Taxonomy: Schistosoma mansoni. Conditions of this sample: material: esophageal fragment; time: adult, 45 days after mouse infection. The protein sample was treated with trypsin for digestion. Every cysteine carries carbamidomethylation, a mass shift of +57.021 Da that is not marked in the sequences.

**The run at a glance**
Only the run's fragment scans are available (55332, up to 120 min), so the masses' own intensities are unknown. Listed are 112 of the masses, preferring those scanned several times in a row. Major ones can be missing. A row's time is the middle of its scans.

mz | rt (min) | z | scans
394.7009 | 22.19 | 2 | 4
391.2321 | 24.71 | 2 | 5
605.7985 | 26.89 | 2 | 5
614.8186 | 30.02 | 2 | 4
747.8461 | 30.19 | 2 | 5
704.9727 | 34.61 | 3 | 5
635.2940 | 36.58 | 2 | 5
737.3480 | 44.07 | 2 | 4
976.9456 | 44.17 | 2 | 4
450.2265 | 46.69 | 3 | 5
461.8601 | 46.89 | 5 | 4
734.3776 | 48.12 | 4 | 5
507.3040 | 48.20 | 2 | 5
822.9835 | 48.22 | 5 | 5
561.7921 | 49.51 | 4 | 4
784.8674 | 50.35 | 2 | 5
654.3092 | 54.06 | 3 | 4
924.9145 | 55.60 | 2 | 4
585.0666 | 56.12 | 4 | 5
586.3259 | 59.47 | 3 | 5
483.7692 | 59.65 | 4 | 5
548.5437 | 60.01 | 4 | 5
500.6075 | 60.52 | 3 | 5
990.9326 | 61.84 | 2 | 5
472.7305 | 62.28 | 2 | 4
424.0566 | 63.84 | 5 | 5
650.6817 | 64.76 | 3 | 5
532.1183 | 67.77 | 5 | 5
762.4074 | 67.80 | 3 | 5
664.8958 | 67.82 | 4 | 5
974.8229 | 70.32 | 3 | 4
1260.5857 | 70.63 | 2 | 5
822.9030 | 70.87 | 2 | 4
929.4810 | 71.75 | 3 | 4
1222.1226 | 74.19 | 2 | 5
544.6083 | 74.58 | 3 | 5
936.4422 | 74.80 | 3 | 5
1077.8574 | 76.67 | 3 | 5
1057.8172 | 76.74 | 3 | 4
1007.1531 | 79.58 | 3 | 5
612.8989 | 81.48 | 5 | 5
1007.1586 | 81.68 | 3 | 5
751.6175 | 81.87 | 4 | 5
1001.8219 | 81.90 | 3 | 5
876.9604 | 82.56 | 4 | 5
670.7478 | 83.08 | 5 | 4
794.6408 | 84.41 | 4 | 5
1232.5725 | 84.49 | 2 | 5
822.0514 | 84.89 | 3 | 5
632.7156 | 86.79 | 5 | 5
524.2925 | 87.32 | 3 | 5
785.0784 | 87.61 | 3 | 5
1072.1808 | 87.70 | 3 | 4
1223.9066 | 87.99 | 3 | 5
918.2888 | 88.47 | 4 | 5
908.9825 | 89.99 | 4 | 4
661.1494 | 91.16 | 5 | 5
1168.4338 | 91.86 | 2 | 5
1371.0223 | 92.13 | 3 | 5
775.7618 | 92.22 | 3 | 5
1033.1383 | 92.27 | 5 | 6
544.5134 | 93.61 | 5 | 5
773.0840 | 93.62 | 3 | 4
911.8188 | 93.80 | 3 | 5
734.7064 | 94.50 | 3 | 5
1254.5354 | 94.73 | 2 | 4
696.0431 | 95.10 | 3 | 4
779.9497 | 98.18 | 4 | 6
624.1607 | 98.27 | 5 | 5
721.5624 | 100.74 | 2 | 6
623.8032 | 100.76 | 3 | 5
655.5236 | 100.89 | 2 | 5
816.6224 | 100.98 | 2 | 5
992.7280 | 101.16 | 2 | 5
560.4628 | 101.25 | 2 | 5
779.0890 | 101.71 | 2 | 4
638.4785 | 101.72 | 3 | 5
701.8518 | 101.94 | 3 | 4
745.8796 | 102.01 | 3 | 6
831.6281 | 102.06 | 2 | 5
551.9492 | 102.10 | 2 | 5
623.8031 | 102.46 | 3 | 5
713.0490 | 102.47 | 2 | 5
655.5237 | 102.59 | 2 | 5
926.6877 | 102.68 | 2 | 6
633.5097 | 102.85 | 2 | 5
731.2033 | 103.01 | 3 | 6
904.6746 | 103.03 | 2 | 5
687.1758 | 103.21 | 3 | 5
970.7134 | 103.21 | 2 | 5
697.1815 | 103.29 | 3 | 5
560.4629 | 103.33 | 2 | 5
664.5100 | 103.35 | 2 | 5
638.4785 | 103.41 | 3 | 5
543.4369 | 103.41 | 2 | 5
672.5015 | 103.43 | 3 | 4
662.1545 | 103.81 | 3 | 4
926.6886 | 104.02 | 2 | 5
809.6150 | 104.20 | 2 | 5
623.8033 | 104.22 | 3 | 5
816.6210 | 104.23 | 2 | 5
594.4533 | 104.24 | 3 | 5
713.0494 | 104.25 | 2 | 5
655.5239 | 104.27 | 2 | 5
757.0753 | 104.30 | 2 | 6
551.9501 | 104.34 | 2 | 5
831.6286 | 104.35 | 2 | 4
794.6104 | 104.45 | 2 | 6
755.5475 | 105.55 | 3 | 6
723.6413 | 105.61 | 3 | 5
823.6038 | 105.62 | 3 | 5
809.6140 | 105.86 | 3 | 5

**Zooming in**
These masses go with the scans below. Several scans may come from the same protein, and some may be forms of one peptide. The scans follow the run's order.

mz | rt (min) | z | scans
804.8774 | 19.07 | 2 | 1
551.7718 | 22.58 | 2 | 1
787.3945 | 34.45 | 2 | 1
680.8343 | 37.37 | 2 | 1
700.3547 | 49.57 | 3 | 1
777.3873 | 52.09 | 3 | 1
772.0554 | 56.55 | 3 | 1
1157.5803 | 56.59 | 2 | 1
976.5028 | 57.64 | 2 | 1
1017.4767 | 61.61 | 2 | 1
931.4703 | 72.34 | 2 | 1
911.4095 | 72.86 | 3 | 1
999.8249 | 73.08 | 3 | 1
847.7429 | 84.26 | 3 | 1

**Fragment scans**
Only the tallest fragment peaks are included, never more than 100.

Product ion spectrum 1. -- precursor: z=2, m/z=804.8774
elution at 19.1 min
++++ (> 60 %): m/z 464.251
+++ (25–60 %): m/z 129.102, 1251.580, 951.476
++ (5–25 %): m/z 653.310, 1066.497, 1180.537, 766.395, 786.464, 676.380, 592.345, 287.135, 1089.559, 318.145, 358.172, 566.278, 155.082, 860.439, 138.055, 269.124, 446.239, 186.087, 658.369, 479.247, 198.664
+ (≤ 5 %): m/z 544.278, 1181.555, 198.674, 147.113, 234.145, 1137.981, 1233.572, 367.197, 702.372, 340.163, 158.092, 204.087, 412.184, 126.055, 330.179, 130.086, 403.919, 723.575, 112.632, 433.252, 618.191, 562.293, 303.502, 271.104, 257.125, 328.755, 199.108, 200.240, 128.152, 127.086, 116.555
Plausible peptides:
  ATNAANDGQLSSGSTSK (99%)
Peak assignments: 129.102 y_1-H2O | 130.086 y_1-NH3 | 147.113 y_1 | 155.082 b_2-H2O | 158.092 NA-CO internal | 186.087 NA internal | 234.145 y_2 | 257.125 NAA internal | 269.124 b_3-H2O | 287.135 b_3 | 330.179 a_4 | 340.163 b_4-H2O | 358.172 b_4 | 412.184 b_5-NH3 | 479.247 y_5 | 566.278 y_6 | 653.310 y_7 | 766.395 y_8 | 951.476 y_10 | 1066.497 y_11 | 1180.537 y_12 | 1233.572 y_13-H2O | 1251.580 y_13

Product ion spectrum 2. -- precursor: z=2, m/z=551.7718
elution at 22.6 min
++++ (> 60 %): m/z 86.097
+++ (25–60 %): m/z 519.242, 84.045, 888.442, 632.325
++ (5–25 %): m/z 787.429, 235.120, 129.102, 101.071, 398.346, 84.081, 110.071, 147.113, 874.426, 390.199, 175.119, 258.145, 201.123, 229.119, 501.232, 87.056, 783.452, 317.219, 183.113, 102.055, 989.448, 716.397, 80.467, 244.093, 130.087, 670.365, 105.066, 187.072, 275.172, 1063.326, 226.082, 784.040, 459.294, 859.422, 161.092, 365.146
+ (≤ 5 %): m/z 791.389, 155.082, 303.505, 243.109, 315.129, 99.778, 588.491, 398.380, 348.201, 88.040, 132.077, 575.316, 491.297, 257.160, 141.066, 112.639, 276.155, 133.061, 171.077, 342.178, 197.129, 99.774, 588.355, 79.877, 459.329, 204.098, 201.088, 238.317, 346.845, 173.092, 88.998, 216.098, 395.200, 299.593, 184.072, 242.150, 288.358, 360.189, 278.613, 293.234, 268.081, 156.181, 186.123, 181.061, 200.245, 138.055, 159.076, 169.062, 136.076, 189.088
Plausible peptides:
  LDNQIENEK (99%)
Peak assignments: 84.045 imm(E-H2O) | 84.081 imm(K-NH3) | 86.097 imm(L/I) | 87.056 imm(N) | 88.040 imm(D) | 101.071 imm(Q) | 102.055 imm(E) | 129.102 y_1-H2O | 130.087 y_1-NH3 | 147.113 y_1 | 201.123 a_2 | 229.119 b_2 | 258.145 y_2-H2O | 276.155 y_2 | 390.199 y_3 | 501.232 y_4-H2O | 519.242 y_4 | 632.325 y_5 | 874.426 y_7 | 989.448 y_8

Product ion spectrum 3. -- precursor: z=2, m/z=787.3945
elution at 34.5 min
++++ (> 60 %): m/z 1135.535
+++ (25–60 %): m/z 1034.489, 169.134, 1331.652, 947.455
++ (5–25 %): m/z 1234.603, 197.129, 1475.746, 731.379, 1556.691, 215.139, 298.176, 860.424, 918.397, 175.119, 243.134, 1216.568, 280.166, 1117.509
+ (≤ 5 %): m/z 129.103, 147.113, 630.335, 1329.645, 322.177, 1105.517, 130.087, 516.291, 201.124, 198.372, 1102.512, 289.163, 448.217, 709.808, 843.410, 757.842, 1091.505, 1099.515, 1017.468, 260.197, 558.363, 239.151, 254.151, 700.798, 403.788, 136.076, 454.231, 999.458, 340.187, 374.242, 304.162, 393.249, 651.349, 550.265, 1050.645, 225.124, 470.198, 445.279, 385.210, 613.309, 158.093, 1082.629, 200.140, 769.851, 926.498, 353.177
Plausible peptides:
  ELPVTSSETNNINR (99%)
Peak assignments: 158.093 y_1-NH3 | 169.134 PV-CO internal | 175.119 y_1 | 197.129 PV internal | 201.124 VT internal | 215.139 a_2 | 225.124 b_2-H2O | 243.134 b_2 | 280.166 PVT-H2O internal | 289.163 y_2 | 298.176 PVT internal | 322.177 b_3-H2O | 340.187 b_3 | 385.210 PVTS internal | 516.291 y_4 | 613.309 y_5-NH3 | 630.335 y_5 | 731.379 y_6 | 843.410 b_8 | 860.424 y_7 | 947.455 y_8 | 1017.468 y_9-NH3 | 1034.489 y_9 | 1135.535 y_10 | 1234.603 y_11 | 1331.652 y_12

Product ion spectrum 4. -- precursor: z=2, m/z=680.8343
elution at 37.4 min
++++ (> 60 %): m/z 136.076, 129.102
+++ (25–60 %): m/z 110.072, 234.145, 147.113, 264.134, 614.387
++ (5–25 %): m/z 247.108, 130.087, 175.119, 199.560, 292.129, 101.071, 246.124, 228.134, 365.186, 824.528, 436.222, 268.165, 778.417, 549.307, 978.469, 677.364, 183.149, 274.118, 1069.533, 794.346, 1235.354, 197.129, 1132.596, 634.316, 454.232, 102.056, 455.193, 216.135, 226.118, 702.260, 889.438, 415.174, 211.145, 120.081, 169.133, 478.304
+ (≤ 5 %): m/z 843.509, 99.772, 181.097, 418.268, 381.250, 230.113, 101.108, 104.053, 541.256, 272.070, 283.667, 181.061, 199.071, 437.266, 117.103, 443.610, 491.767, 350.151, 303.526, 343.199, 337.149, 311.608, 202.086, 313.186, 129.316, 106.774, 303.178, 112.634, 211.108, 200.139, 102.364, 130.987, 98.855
Plausible peptides:
  QYYQTQLAMSK (99%)
Peak assignments: 101.071 a_1 | 101.108 imm(K) | 104.053 imm(M) | 129.102 y_1-H2O | 130.087 y_1-NH3 | 136.076 imm(Y) | 147.113 y_1 | 216.135 y_2-H2O | 230.113 QT internal | 234.145 y_2 | 264.134 a_2 | 274.118 b_2-H2O | 292.129 b_2 | 313.186 QLA internal | 343.199 TQL internal | 365.186 y_3 | 436.222 y_4 | 455.193 b_3 | 549.307 y_5 | 677.364 y_6 | 778.417 y_7 | 794.346 b_6-H2O | 889.438 y_8-NH3 | 978.469 b_8-H2O | 1069.533 y_9

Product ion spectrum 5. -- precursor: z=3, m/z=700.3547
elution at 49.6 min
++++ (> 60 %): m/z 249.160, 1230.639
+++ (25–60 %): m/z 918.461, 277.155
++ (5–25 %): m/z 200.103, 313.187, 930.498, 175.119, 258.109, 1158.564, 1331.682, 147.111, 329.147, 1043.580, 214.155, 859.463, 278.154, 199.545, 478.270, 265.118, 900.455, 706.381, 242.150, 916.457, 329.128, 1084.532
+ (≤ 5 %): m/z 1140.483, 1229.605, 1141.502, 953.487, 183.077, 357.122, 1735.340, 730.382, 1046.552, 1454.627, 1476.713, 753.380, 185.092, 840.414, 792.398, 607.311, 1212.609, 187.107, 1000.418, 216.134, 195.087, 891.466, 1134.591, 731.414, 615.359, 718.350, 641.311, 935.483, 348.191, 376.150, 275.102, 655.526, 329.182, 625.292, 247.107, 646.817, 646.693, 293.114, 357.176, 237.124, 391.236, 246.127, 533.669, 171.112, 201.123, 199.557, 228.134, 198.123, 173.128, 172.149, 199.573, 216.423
Plausible peptides:
  YIAQEYTPSKPDVESLMK (90%)
Peak assignments: 147.111 y_1 | 173.128 SL-CO internal | 185.092 PS internal | 198.123 SK-H2O internal | 200.103 AQ internal | 201.123 SL internal | 216.134 SK internal | 237.124 YT-CO internal | 247.107 YT-H2O internal | 249.160 a_2 | 258.109 QE internal | 265.118 YT internal | 275.102 EY-H2O internal | 277.155 b_2 | 278.154 y_2 | 293.114 EY internal | 313.187 IAQ internal | 329.147 AQE internal | 348.191 b_3 | 391.236 y_3 | 478.270 y_4 | 607.311 y_5 | 641.311 PDVESL internal | 706.381 y_6 | 900.455 y_8-H2O | 918.461 y_8 | 1046.552 y_9 | 1230.639 y_11 | 1331.682 y_12

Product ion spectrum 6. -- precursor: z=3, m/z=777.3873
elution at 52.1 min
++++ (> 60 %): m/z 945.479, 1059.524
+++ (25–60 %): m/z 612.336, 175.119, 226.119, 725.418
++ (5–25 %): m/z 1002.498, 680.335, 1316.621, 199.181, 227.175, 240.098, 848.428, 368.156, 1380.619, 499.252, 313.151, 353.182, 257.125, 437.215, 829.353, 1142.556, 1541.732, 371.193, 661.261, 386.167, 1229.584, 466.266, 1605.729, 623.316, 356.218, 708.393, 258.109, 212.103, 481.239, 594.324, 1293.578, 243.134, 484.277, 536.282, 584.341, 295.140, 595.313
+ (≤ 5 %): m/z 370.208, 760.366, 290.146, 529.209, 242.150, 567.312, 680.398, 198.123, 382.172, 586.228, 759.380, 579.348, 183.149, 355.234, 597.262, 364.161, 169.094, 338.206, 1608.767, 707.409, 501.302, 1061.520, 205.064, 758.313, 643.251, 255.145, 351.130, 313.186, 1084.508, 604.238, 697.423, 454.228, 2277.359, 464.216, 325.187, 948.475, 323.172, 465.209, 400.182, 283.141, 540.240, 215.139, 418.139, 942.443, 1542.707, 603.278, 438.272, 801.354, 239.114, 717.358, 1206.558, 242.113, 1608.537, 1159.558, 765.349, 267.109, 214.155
Plausible peptides:
  ILEQQLPQSSM[+15.9949]GGPAPGSVFDR (99%)
Peak assignments: 175.119 y_1 | 198.123 PQ-CO internal | 199.181 a_2 | 205.064 M[+15.9949]G internal | 212.103 GGP internal | 214.155 QL-CO internal | 215.139 LE-CO internal | 226.119 PQ internal | 227.175 b_2 | 240.098 EQ-H2O internal | 242.113 PGS internal | 242.150 QL internal | 243.134 LE internal | 257.125 QQ internal | 258.109 EQ internal | 283.141 GGPA internal | 290.146 y_2 | 295.140 PQS-H2O internal | 313.151 PQS internal | 323.172 GPAP internal | 338.206 b_3-H2O | 353.182 LEQ-H2O internal | 356.218 b_3 | 368.156 EQQ-H2O internal | 370.208 QQL internal | 371.193 LEQ internal | 386.167 EQQ internal | 400.182 PQSS internal | 437.215 y_3 | 466.266 b_4-H2O | 484.277 b_4 | 499.252 LEQQ internal | 536.282 y_4 | 584.341 a_5 | 594.324 b_5-H2O | 595.313 b_5-NH3 | 603.278 PGSVFD internal | 604.238 PQSSM[+15.9949]G internal | 612.336 b_5 | 623.316 y_5 | 680.335 y_6 | 697.423 a_6 | 707.409 b_6-H2O | 708.393 b_6-NH3 | 725.418 b_6 | 759.380 y_7-H2O | 760.366 y_7-NH3 | 848.428 y_8 | 945.479 y_9 | 1002.498 y_10 | 1059.524 y_11 | 1142.556 y_12-CH4SO | 1206.558 y_12 | 1229.584 y_13-CH4SO | 1293.578 y_13 | 1316.621 y_14-CH4SO | 1380.619 y_14 | 1541.732 y_16-CH4SO | 1605.729 y_16

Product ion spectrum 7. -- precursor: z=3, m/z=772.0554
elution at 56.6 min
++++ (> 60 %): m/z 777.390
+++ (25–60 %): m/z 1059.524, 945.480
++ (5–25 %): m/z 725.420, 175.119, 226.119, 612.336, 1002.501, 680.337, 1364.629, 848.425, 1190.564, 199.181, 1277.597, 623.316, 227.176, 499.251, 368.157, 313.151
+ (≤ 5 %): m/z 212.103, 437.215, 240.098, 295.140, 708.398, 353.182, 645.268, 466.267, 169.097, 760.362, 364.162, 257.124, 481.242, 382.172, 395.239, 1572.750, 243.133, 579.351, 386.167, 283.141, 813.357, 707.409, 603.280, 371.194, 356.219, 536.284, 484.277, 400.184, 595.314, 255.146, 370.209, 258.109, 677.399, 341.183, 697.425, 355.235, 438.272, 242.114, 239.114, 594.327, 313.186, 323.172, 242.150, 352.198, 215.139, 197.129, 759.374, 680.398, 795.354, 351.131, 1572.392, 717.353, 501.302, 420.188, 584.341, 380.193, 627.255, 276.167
Against scan 6, this peptide measures about 16.00 Da lighter. Shared peaks include that scan's y_3, y_4, y_5, y_6, y_8, y_9, y_10 and y_11. Shifted by that mass: that scan's y_12 to 1190.564, y_13 to 1277.597, y_14 to 1364.629.
Plausible peptides:
  ILEQQLPQSSMGGPAPGSVFDR (99%)
Peak assignments: 169.097 PA internal | 175.119 y_1 | 199.181 a_2 | 212.103 GGP internal | 215.139 LE-CO internal | 226.119 PQ internal | 227.176 b_2 | 240.098 EQ-H2O internal | 242.114 PGS internal | 242.150 QL internal | 243.133 LE internal | 257.124 QQ internal | 258.109 EQ internal | 283.141 GGPA internal | 295.140 PQS-H2O internal | 313.151 PQS internal | 323.172 GPAP internal | 341.183 PGSV internal | 353.182 LEQ-H2O internal | 356.219 b_3 | 368.157 EQQ-H2O internal | 370.209 QQL internal | 371.194 LEQ internal | 380.193 y_7-H2O++ | 386.167 EQQ internal | 400.184 PQSS internal | 420.188 y_3-NH3 | 437.215 y_3 | 466.267 b_4-H2O | 484.277 b_4 | 499.251 LEQQ internal | 536.284 y_4 | 584.341 a_5 | 594.327 b_5-H2O | 595.314 b_5-NH3 | 603.280 PGSVFD internal | 612.336 b_5 | 623.316 y_5 | 680.337 y_6 | 697.425 a_6 | 707.409 b_6-H2O | 708.398 b_6-NH3 | 725.420 b_6 | 759.374 y_7-H2O | 760.362 y_7-NH3 | 777.390 y_7 | 848.425 y_8 | 945.480 y_9 | 1002.501 y_10 | 1059.524 y_11 | 1190.564 y_12 | 1277.597 y_13 | 1364.629 y_14

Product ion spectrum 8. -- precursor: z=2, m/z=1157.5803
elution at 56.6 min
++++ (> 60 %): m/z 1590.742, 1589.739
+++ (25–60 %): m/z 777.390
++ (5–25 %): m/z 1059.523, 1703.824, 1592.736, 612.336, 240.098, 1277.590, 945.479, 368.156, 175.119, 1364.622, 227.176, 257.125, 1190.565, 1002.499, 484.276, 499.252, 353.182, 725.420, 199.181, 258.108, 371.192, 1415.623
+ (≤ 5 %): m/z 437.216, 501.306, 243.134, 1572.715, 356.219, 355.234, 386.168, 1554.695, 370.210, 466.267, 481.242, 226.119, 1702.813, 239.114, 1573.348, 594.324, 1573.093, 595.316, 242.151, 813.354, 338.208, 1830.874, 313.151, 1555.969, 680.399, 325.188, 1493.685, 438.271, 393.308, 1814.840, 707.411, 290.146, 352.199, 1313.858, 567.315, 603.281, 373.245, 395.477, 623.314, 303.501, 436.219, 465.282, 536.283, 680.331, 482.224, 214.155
The same neutral mass as scan 7, at another charge and at about the same time. Shared peaks include scan 7's y_6, y_7, y_9, y_10, y_11, y_12, y_13 and y_14.
Plausible peptides:
  ILEQQLPQSSMGGPAPGSVFDR (99%)
Peak assignments: 175.119 y_1 | 199.181 a_2 | 214.155 QL-CO internal | 226.119 PQ internal | 227.176 b_2 | 240.098 EQ-H2O internal | 242.151 QL internal | 243.134 LE internal | 257.125 QQ internal | 258.108 EQ internal | 290.146 y_2 | 313.151 PQS internal | 338.208 b_3-H2O | 353.182 LEQ-H2O internal | 356.219 b_3 | 368.156 EQQ-H2O internal | 370.210 QQL internal | 371.192 LEQ internal | 386.168 EQQ internal | 437.216 y_3 | 466.267 b_4-H2O | 484.276 b_4 | 499.252 LEQQ internal | 536.283 y_4 | 594.324 b_5-H2O | 603.281 PGSVFD internal | 612.336 b_5 | 623.314 y_5 | 680.331 y_6 | 707.411 b_6-H2O | 725.420 b_6 | 777.390 y_7 | 945.479 y_9 | 1002.499 y_10 | 1059.523 y_11 | 1190.565 y_12 | 1277.590 y_13 | 1364.622 y_14 | 1572.715 y_16-NH3 | 1589.739 y_16 | 1590.742 y_16 13C | 1702.813 y_17 | 1830.874 y_18

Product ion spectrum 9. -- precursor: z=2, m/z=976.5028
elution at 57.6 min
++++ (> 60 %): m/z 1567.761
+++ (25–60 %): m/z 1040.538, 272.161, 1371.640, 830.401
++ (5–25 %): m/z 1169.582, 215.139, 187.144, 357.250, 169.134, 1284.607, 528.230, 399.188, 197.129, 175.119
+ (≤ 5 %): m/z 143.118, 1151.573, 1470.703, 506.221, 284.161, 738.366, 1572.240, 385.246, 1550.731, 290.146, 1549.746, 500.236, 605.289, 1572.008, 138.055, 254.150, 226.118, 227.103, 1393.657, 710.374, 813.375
Plausible peptides:
  TLGIPVSDEPLPQVSEDR (99%)
Peak assignments: 175.119 y_1 | 187.144 a_2 | 197.129 b_2-H2O | 215.139 b_2 | 226.118 PQ internal | 227.103 EP internal | 254.150 b_3-H2O | 272.161 b_3 | 284.161 PVS internal | 290.146 y_2 | 357.250 a_4 | 385.246 b_4 | 399.188 PVSD internal | 506.221 y_4 | 528.230 PVSDE internal | 605.289 y_5 | 813.375 y_7-NH3 | 830.401 y_7 | 1040.538 y_9 | 1151.573 y_10-H2O | 1169.582 y_10 | 1284.607 y_11 | 1371.640 y_12 | 1470.703 y_13 | 1549.746 y_14-H2O | 1550.731 y_14-NH3 | 1567.761 y_14

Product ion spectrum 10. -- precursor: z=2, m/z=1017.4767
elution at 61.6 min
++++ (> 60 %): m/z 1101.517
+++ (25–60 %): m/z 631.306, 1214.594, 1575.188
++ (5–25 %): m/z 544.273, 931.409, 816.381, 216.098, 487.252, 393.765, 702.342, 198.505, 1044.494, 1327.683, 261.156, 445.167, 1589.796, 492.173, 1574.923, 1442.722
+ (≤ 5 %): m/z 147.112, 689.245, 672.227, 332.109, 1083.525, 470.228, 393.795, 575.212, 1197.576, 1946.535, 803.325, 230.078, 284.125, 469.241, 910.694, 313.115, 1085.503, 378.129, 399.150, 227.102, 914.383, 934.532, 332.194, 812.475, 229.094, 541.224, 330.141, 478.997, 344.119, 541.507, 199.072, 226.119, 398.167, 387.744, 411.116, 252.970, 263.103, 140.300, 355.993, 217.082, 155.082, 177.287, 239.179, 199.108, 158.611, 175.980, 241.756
Plausible peptides:
  TNNDFDLLGLDNASGPENK (99%)
Peak assignments: 147.112 y_1 | 155.082 GP internal | 199.072 b_2-NH3 | 199.108 PE-CO internal | 216.098 b_2 | 227.102 PE internal | 229.094 NN internal | 230.078 ND internal | 261.156 y_2 | 263.103 DF internal | 284.125 GPE internal | 313.115 b_3-NH3 | 330.141 b_3 | 344.119 NND internal | 378.129 DFD internal | 398.167 GPEN internal | 445.167 b_4 | 469.241 y_4-H2O | 470.228 y_4-NH3 | 487.252 y_4 | 492.173 NDFD internal | 544.273 y_5 | 575.212 b_5-NH3 | 631.306 y_6 | 689.245 b_6-H2O | 702.342 y_7 | 803.325 b_7-NH3 | 816.381 y_8 | 914.383 y_9-NH3 | 931.409 y_9 | 1044.494 y_10 | 1101.517 y_11 | 1197.576 y_12-NH3 | 1214.594 y_12 | 1327.683 y_13 | 1442.722 y_14 | 1589.796 y_15

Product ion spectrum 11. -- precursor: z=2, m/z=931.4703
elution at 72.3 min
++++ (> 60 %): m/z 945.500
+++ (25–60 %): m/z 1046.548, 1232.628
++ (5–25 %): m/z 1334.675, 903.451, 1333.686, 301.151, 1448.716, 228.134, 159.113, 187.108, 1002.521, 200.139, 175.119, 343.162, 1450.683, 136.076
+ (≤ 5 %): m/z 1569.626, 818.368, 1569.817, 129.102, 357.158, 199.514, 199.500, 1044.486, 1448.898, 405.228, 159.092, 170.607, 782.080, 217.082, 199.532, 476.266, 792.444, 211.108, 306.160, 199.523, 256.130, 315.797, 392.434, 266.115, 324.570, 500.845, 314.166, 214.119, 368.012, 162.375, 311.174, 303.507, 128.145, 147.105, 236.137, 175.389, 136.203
Plausible peptides:
  SVNLDTWTPMQLAVMR (99%)
Peak assignments: 159.092 imm(W) | 159.113 a_2 | 175.119 y_1 | 187.108 b_2 | 200.139 NL-CO internal | 214.119 VN internal | 217.082 DT internal | 228.134 NL internal | 301.151 b_3 | 306.160 y_2 | 343.162 NLD internal | 357.158 PMQ internal | 405.228 y_3 | 476.266 y_4 | 945.500 y_8 | 1046.548 y_9 | 1232.628 y_10 | 1333.686 y_11 | 1448.716 y_12

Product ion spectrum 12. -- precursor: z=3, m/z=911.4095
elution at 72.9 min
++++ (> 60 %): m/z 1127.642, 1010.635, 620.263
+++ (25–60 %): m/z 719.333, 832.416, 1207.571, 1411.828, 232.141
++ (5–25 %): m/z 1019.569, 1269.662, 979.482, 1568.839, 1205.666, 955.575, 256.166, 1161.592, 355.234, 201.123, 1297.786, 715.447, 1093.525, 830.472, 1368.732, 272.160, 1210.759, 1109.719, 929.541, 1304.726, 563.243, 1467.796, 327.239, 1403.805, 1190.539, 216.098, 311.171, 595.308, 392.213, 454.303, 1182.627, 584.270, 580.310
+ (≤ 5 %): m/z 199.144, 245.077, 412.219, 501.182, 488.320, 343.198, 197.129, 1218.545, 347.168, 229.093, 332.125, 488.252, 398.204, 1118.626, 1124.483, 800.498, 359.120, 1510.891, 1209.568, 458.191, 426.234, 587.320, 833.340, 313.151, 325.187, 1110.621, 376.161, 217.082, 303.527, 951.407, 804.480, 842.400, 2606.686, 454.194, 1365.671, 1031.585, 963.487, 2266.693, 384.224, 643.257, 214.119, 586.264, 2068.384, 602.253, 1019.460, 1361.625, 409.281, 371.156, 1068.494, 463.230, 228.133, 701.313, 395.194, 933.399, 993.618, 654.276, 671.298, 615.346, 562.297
Plausible peptides:
  TVAATCMSFVDENVNNFLVGSEDGR (90%)
Peak assignments: 201.123 b_2 | 232.141 y_2 | 272.160 b_3 | 325.187 b_4-H2O | 343.198 b_4 | 347.168 y_3 | 359.120 DEN internal | 376.161 NNF internal | 426.234 b_5-H2O | 458.191 VDEN internal | 563.243 y_5 | 586.264 b_6-H2O | 602.253 y_6-H2O | 620.263 y_6 | 719.333 y_7 | 832.416 y_8 | 951.407 b_9-H2O | 979.482 y_9 | 1068.494 b_10 | 1093.525 y_10 | 1190.539 y_11-NH3 | 1207.571 y_11
Likely also present: DSFPSGNLDSPTGDTIPTVDNISILR, 3+, precursor 911.12. Ions: 488.320 y_4 | 715.447 y_6 | 830.472 y_7 | 929.541 y_8 | 933.399 b_9 | 1127.642 y_10

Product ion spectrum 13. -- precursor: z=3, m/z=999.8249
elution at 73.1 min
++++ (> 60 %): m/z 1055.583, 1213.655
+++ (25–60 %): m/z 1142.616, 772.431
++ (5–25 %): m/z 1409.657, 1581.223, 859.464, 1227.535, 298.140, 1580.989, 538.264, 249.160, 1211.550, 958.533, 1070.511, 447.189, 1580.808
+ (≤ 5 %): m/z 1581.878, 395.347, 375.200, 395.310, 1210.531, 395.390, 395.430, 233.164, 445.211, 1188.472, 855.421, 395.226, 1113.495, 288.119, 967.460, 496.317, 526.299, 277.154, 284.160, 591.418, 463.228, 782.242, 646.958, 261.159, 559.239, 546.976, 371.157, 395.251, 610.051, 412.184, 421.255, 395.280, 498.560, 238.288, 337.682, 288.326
Plausible peptides:
  GLLNQDDVEENPAEFIASPVSPIVNSSR (90%)
Peak assignments: 233.164 FI-CO internal | 261.159 FI internal | 284.160 SPV internal | 298.140 PAE internal | 412.184 ENPA internal | 445.211 y_4-H2O | 463.228 y_4 | 526.299 b_5 | 772.431 y_7 | 855.421 b_8 | 859.464 y_8 | 958.533 y_9 | 1055.583 y_10 | 1113.495 b_10 | 1142.616 y_11 | 1210.531 b_11-NH3 | 1213.655 y_12

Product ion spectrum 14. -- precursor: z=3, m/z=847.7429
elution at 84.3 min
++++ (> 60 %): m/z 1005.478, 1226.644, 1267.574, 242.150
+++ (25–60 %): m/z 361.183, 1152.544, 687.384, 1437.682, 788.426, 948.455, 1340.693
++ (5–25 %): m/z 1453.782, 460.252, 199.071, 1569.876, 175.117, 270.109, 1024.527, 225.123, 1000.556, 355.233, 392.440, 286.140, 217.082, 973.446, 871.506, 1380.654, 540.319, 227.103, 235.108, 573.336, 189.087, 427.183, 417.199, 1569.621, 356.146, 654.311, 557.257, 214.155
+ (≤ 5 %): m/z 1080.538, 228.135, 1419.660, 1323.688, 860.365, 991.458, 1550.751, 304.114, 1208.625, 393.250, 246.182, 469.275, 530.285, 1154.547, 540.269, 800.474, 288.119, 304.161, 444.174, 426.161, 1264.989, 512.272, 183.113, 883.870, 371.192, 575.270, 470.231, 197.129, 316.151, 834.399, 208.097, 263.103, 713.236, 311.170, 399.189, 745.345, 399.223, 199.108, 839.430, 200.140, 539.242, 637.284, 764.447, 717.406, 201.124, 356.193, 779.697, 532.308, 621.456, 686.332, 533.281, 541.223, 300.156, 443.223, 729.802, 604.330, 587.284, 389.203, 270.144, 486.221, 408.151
Plausible peptides:
  DTASSLTSDLLGLDFGCTNLVGER (99%)
Peak assignments: 175.117 y_1 | 183.113 SL-H2O internal | 189.087 a_2 | 199.071 b_2-H2O | 200.140 NL-CO internal | 201.124 SL internal | 217.082 b_2 | 228.135 NL internal | 235.108 DF-CO internal | 263.103 DF internal | 270.109 b_3-H2O | 286.140 GLD internal | 288.119 b_3 | 304.114 TSD internal | 304.161 y_2 | 316.151 SDL internal | 361.183 y_3 | 389.203 SSLT internal | 399.223 DLLG internal | 417.199 LTSD internal | 443.223 y_4-NH3 | 444.174 b_5-H2O | 460.252 y_4 | 557.257 b_6-H2O | 573.336 y_5 | 575.270 b_6 | 687.384 y_6 | 788.426 y_7 | 860.365 b_9-H2O | 948.455 y_8 | 973.446 b_10-H2O | 991.458 b_10 | 1005.478 y_9 | 1152.544 y_10 | 1267.574 y_11 | 1380.654 y_12 | 1419.660 y_13-H2O | 1437.682 y_13 | 1550.751 y_14

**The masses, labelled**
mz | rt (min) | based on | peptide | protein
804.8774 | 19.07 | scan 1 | ATNAANDGQLSSGSTSK | Putative smap1 (A0A3Q0KNL1)
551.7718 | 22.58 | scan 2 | LDNQIENEK | Snf7-related (G4VK08)
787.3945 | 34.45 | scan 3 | ELPVTSSETNNINR | Putative smap1 (A0A3Q0KNL1)
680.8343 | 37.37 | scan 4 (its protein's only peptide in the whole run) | QYYQTQLAMSK | YTH domain-containing protein (A0A3Q0KN77) (rests on one peptide)
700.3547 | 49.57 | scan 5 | YIAQEYTPSKPDVESLMK | Putative smap1 (A0A3Q0KNL1)
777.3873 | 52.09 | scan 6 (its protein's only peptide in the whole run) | ILEQQLPQSSM[+15.9949]GGPAPGSVFDR | PDZ domain-containing protein (G4V895) (rests on one peptide)
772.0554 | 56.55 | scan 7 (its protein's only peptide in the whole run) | ILEQQLPQSSMGGPAPGSVFDR | PDZ domain-containing protein (G4V895) (rests on one peptide)
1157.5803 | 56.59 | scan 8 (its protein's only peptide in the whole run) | ILEQQLPQSSMGGPAPGSVFDR | PDZ domain-containing protein (G4V895) (rests on one peptide)
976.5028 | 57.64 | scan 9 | TLGIPVSDEPLPQVSEDR | Putative cytoplasmic dynein intermediate chain 2, (Dhic-2) (G4VPU8)
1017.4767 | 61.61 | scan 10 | TNNDFDLLGLDNASGPENK | Putative smap1 (A0A3Q0KNL1)
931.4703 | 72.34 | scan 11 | SVNLDTWTPMQLAVMR | Putative smap1 (A0A3Q0KNL1)
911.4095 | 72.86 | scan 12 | TVAATCMSFVDENVNNFLVGSEDGR | Putative cytoplasmic dynein intermediate chain 2, (Dhic-2) (G4VPU8)
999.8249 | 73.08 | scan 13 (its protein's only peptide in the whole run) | GLLNQDDVEENPAEFIASPVSPIVNSSR | Nebula, putative (G4M1T0) (rests on one peptide)
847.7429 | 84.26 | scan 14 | DTASSLTSDLLGLDFGCTNLVGER | Putative smap1 (A0A3Q0KNL1)

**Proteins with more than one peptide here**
- Scans 1, 3, 5, 10, 11 and 14: 6 peptides of Putative smap1 (A0A3Q0KNL1). These scans cover residues 73-88, 129-146, 181-213 and 256-296 of its 503 residues.
- Scans 9 and 12: 2 peptides of Putative cytoplasmic dynein intermediate chain 2, (Dhic-2) (G4VPU8). These scans cover residues 62-79 and 441-465 of its 659 residues.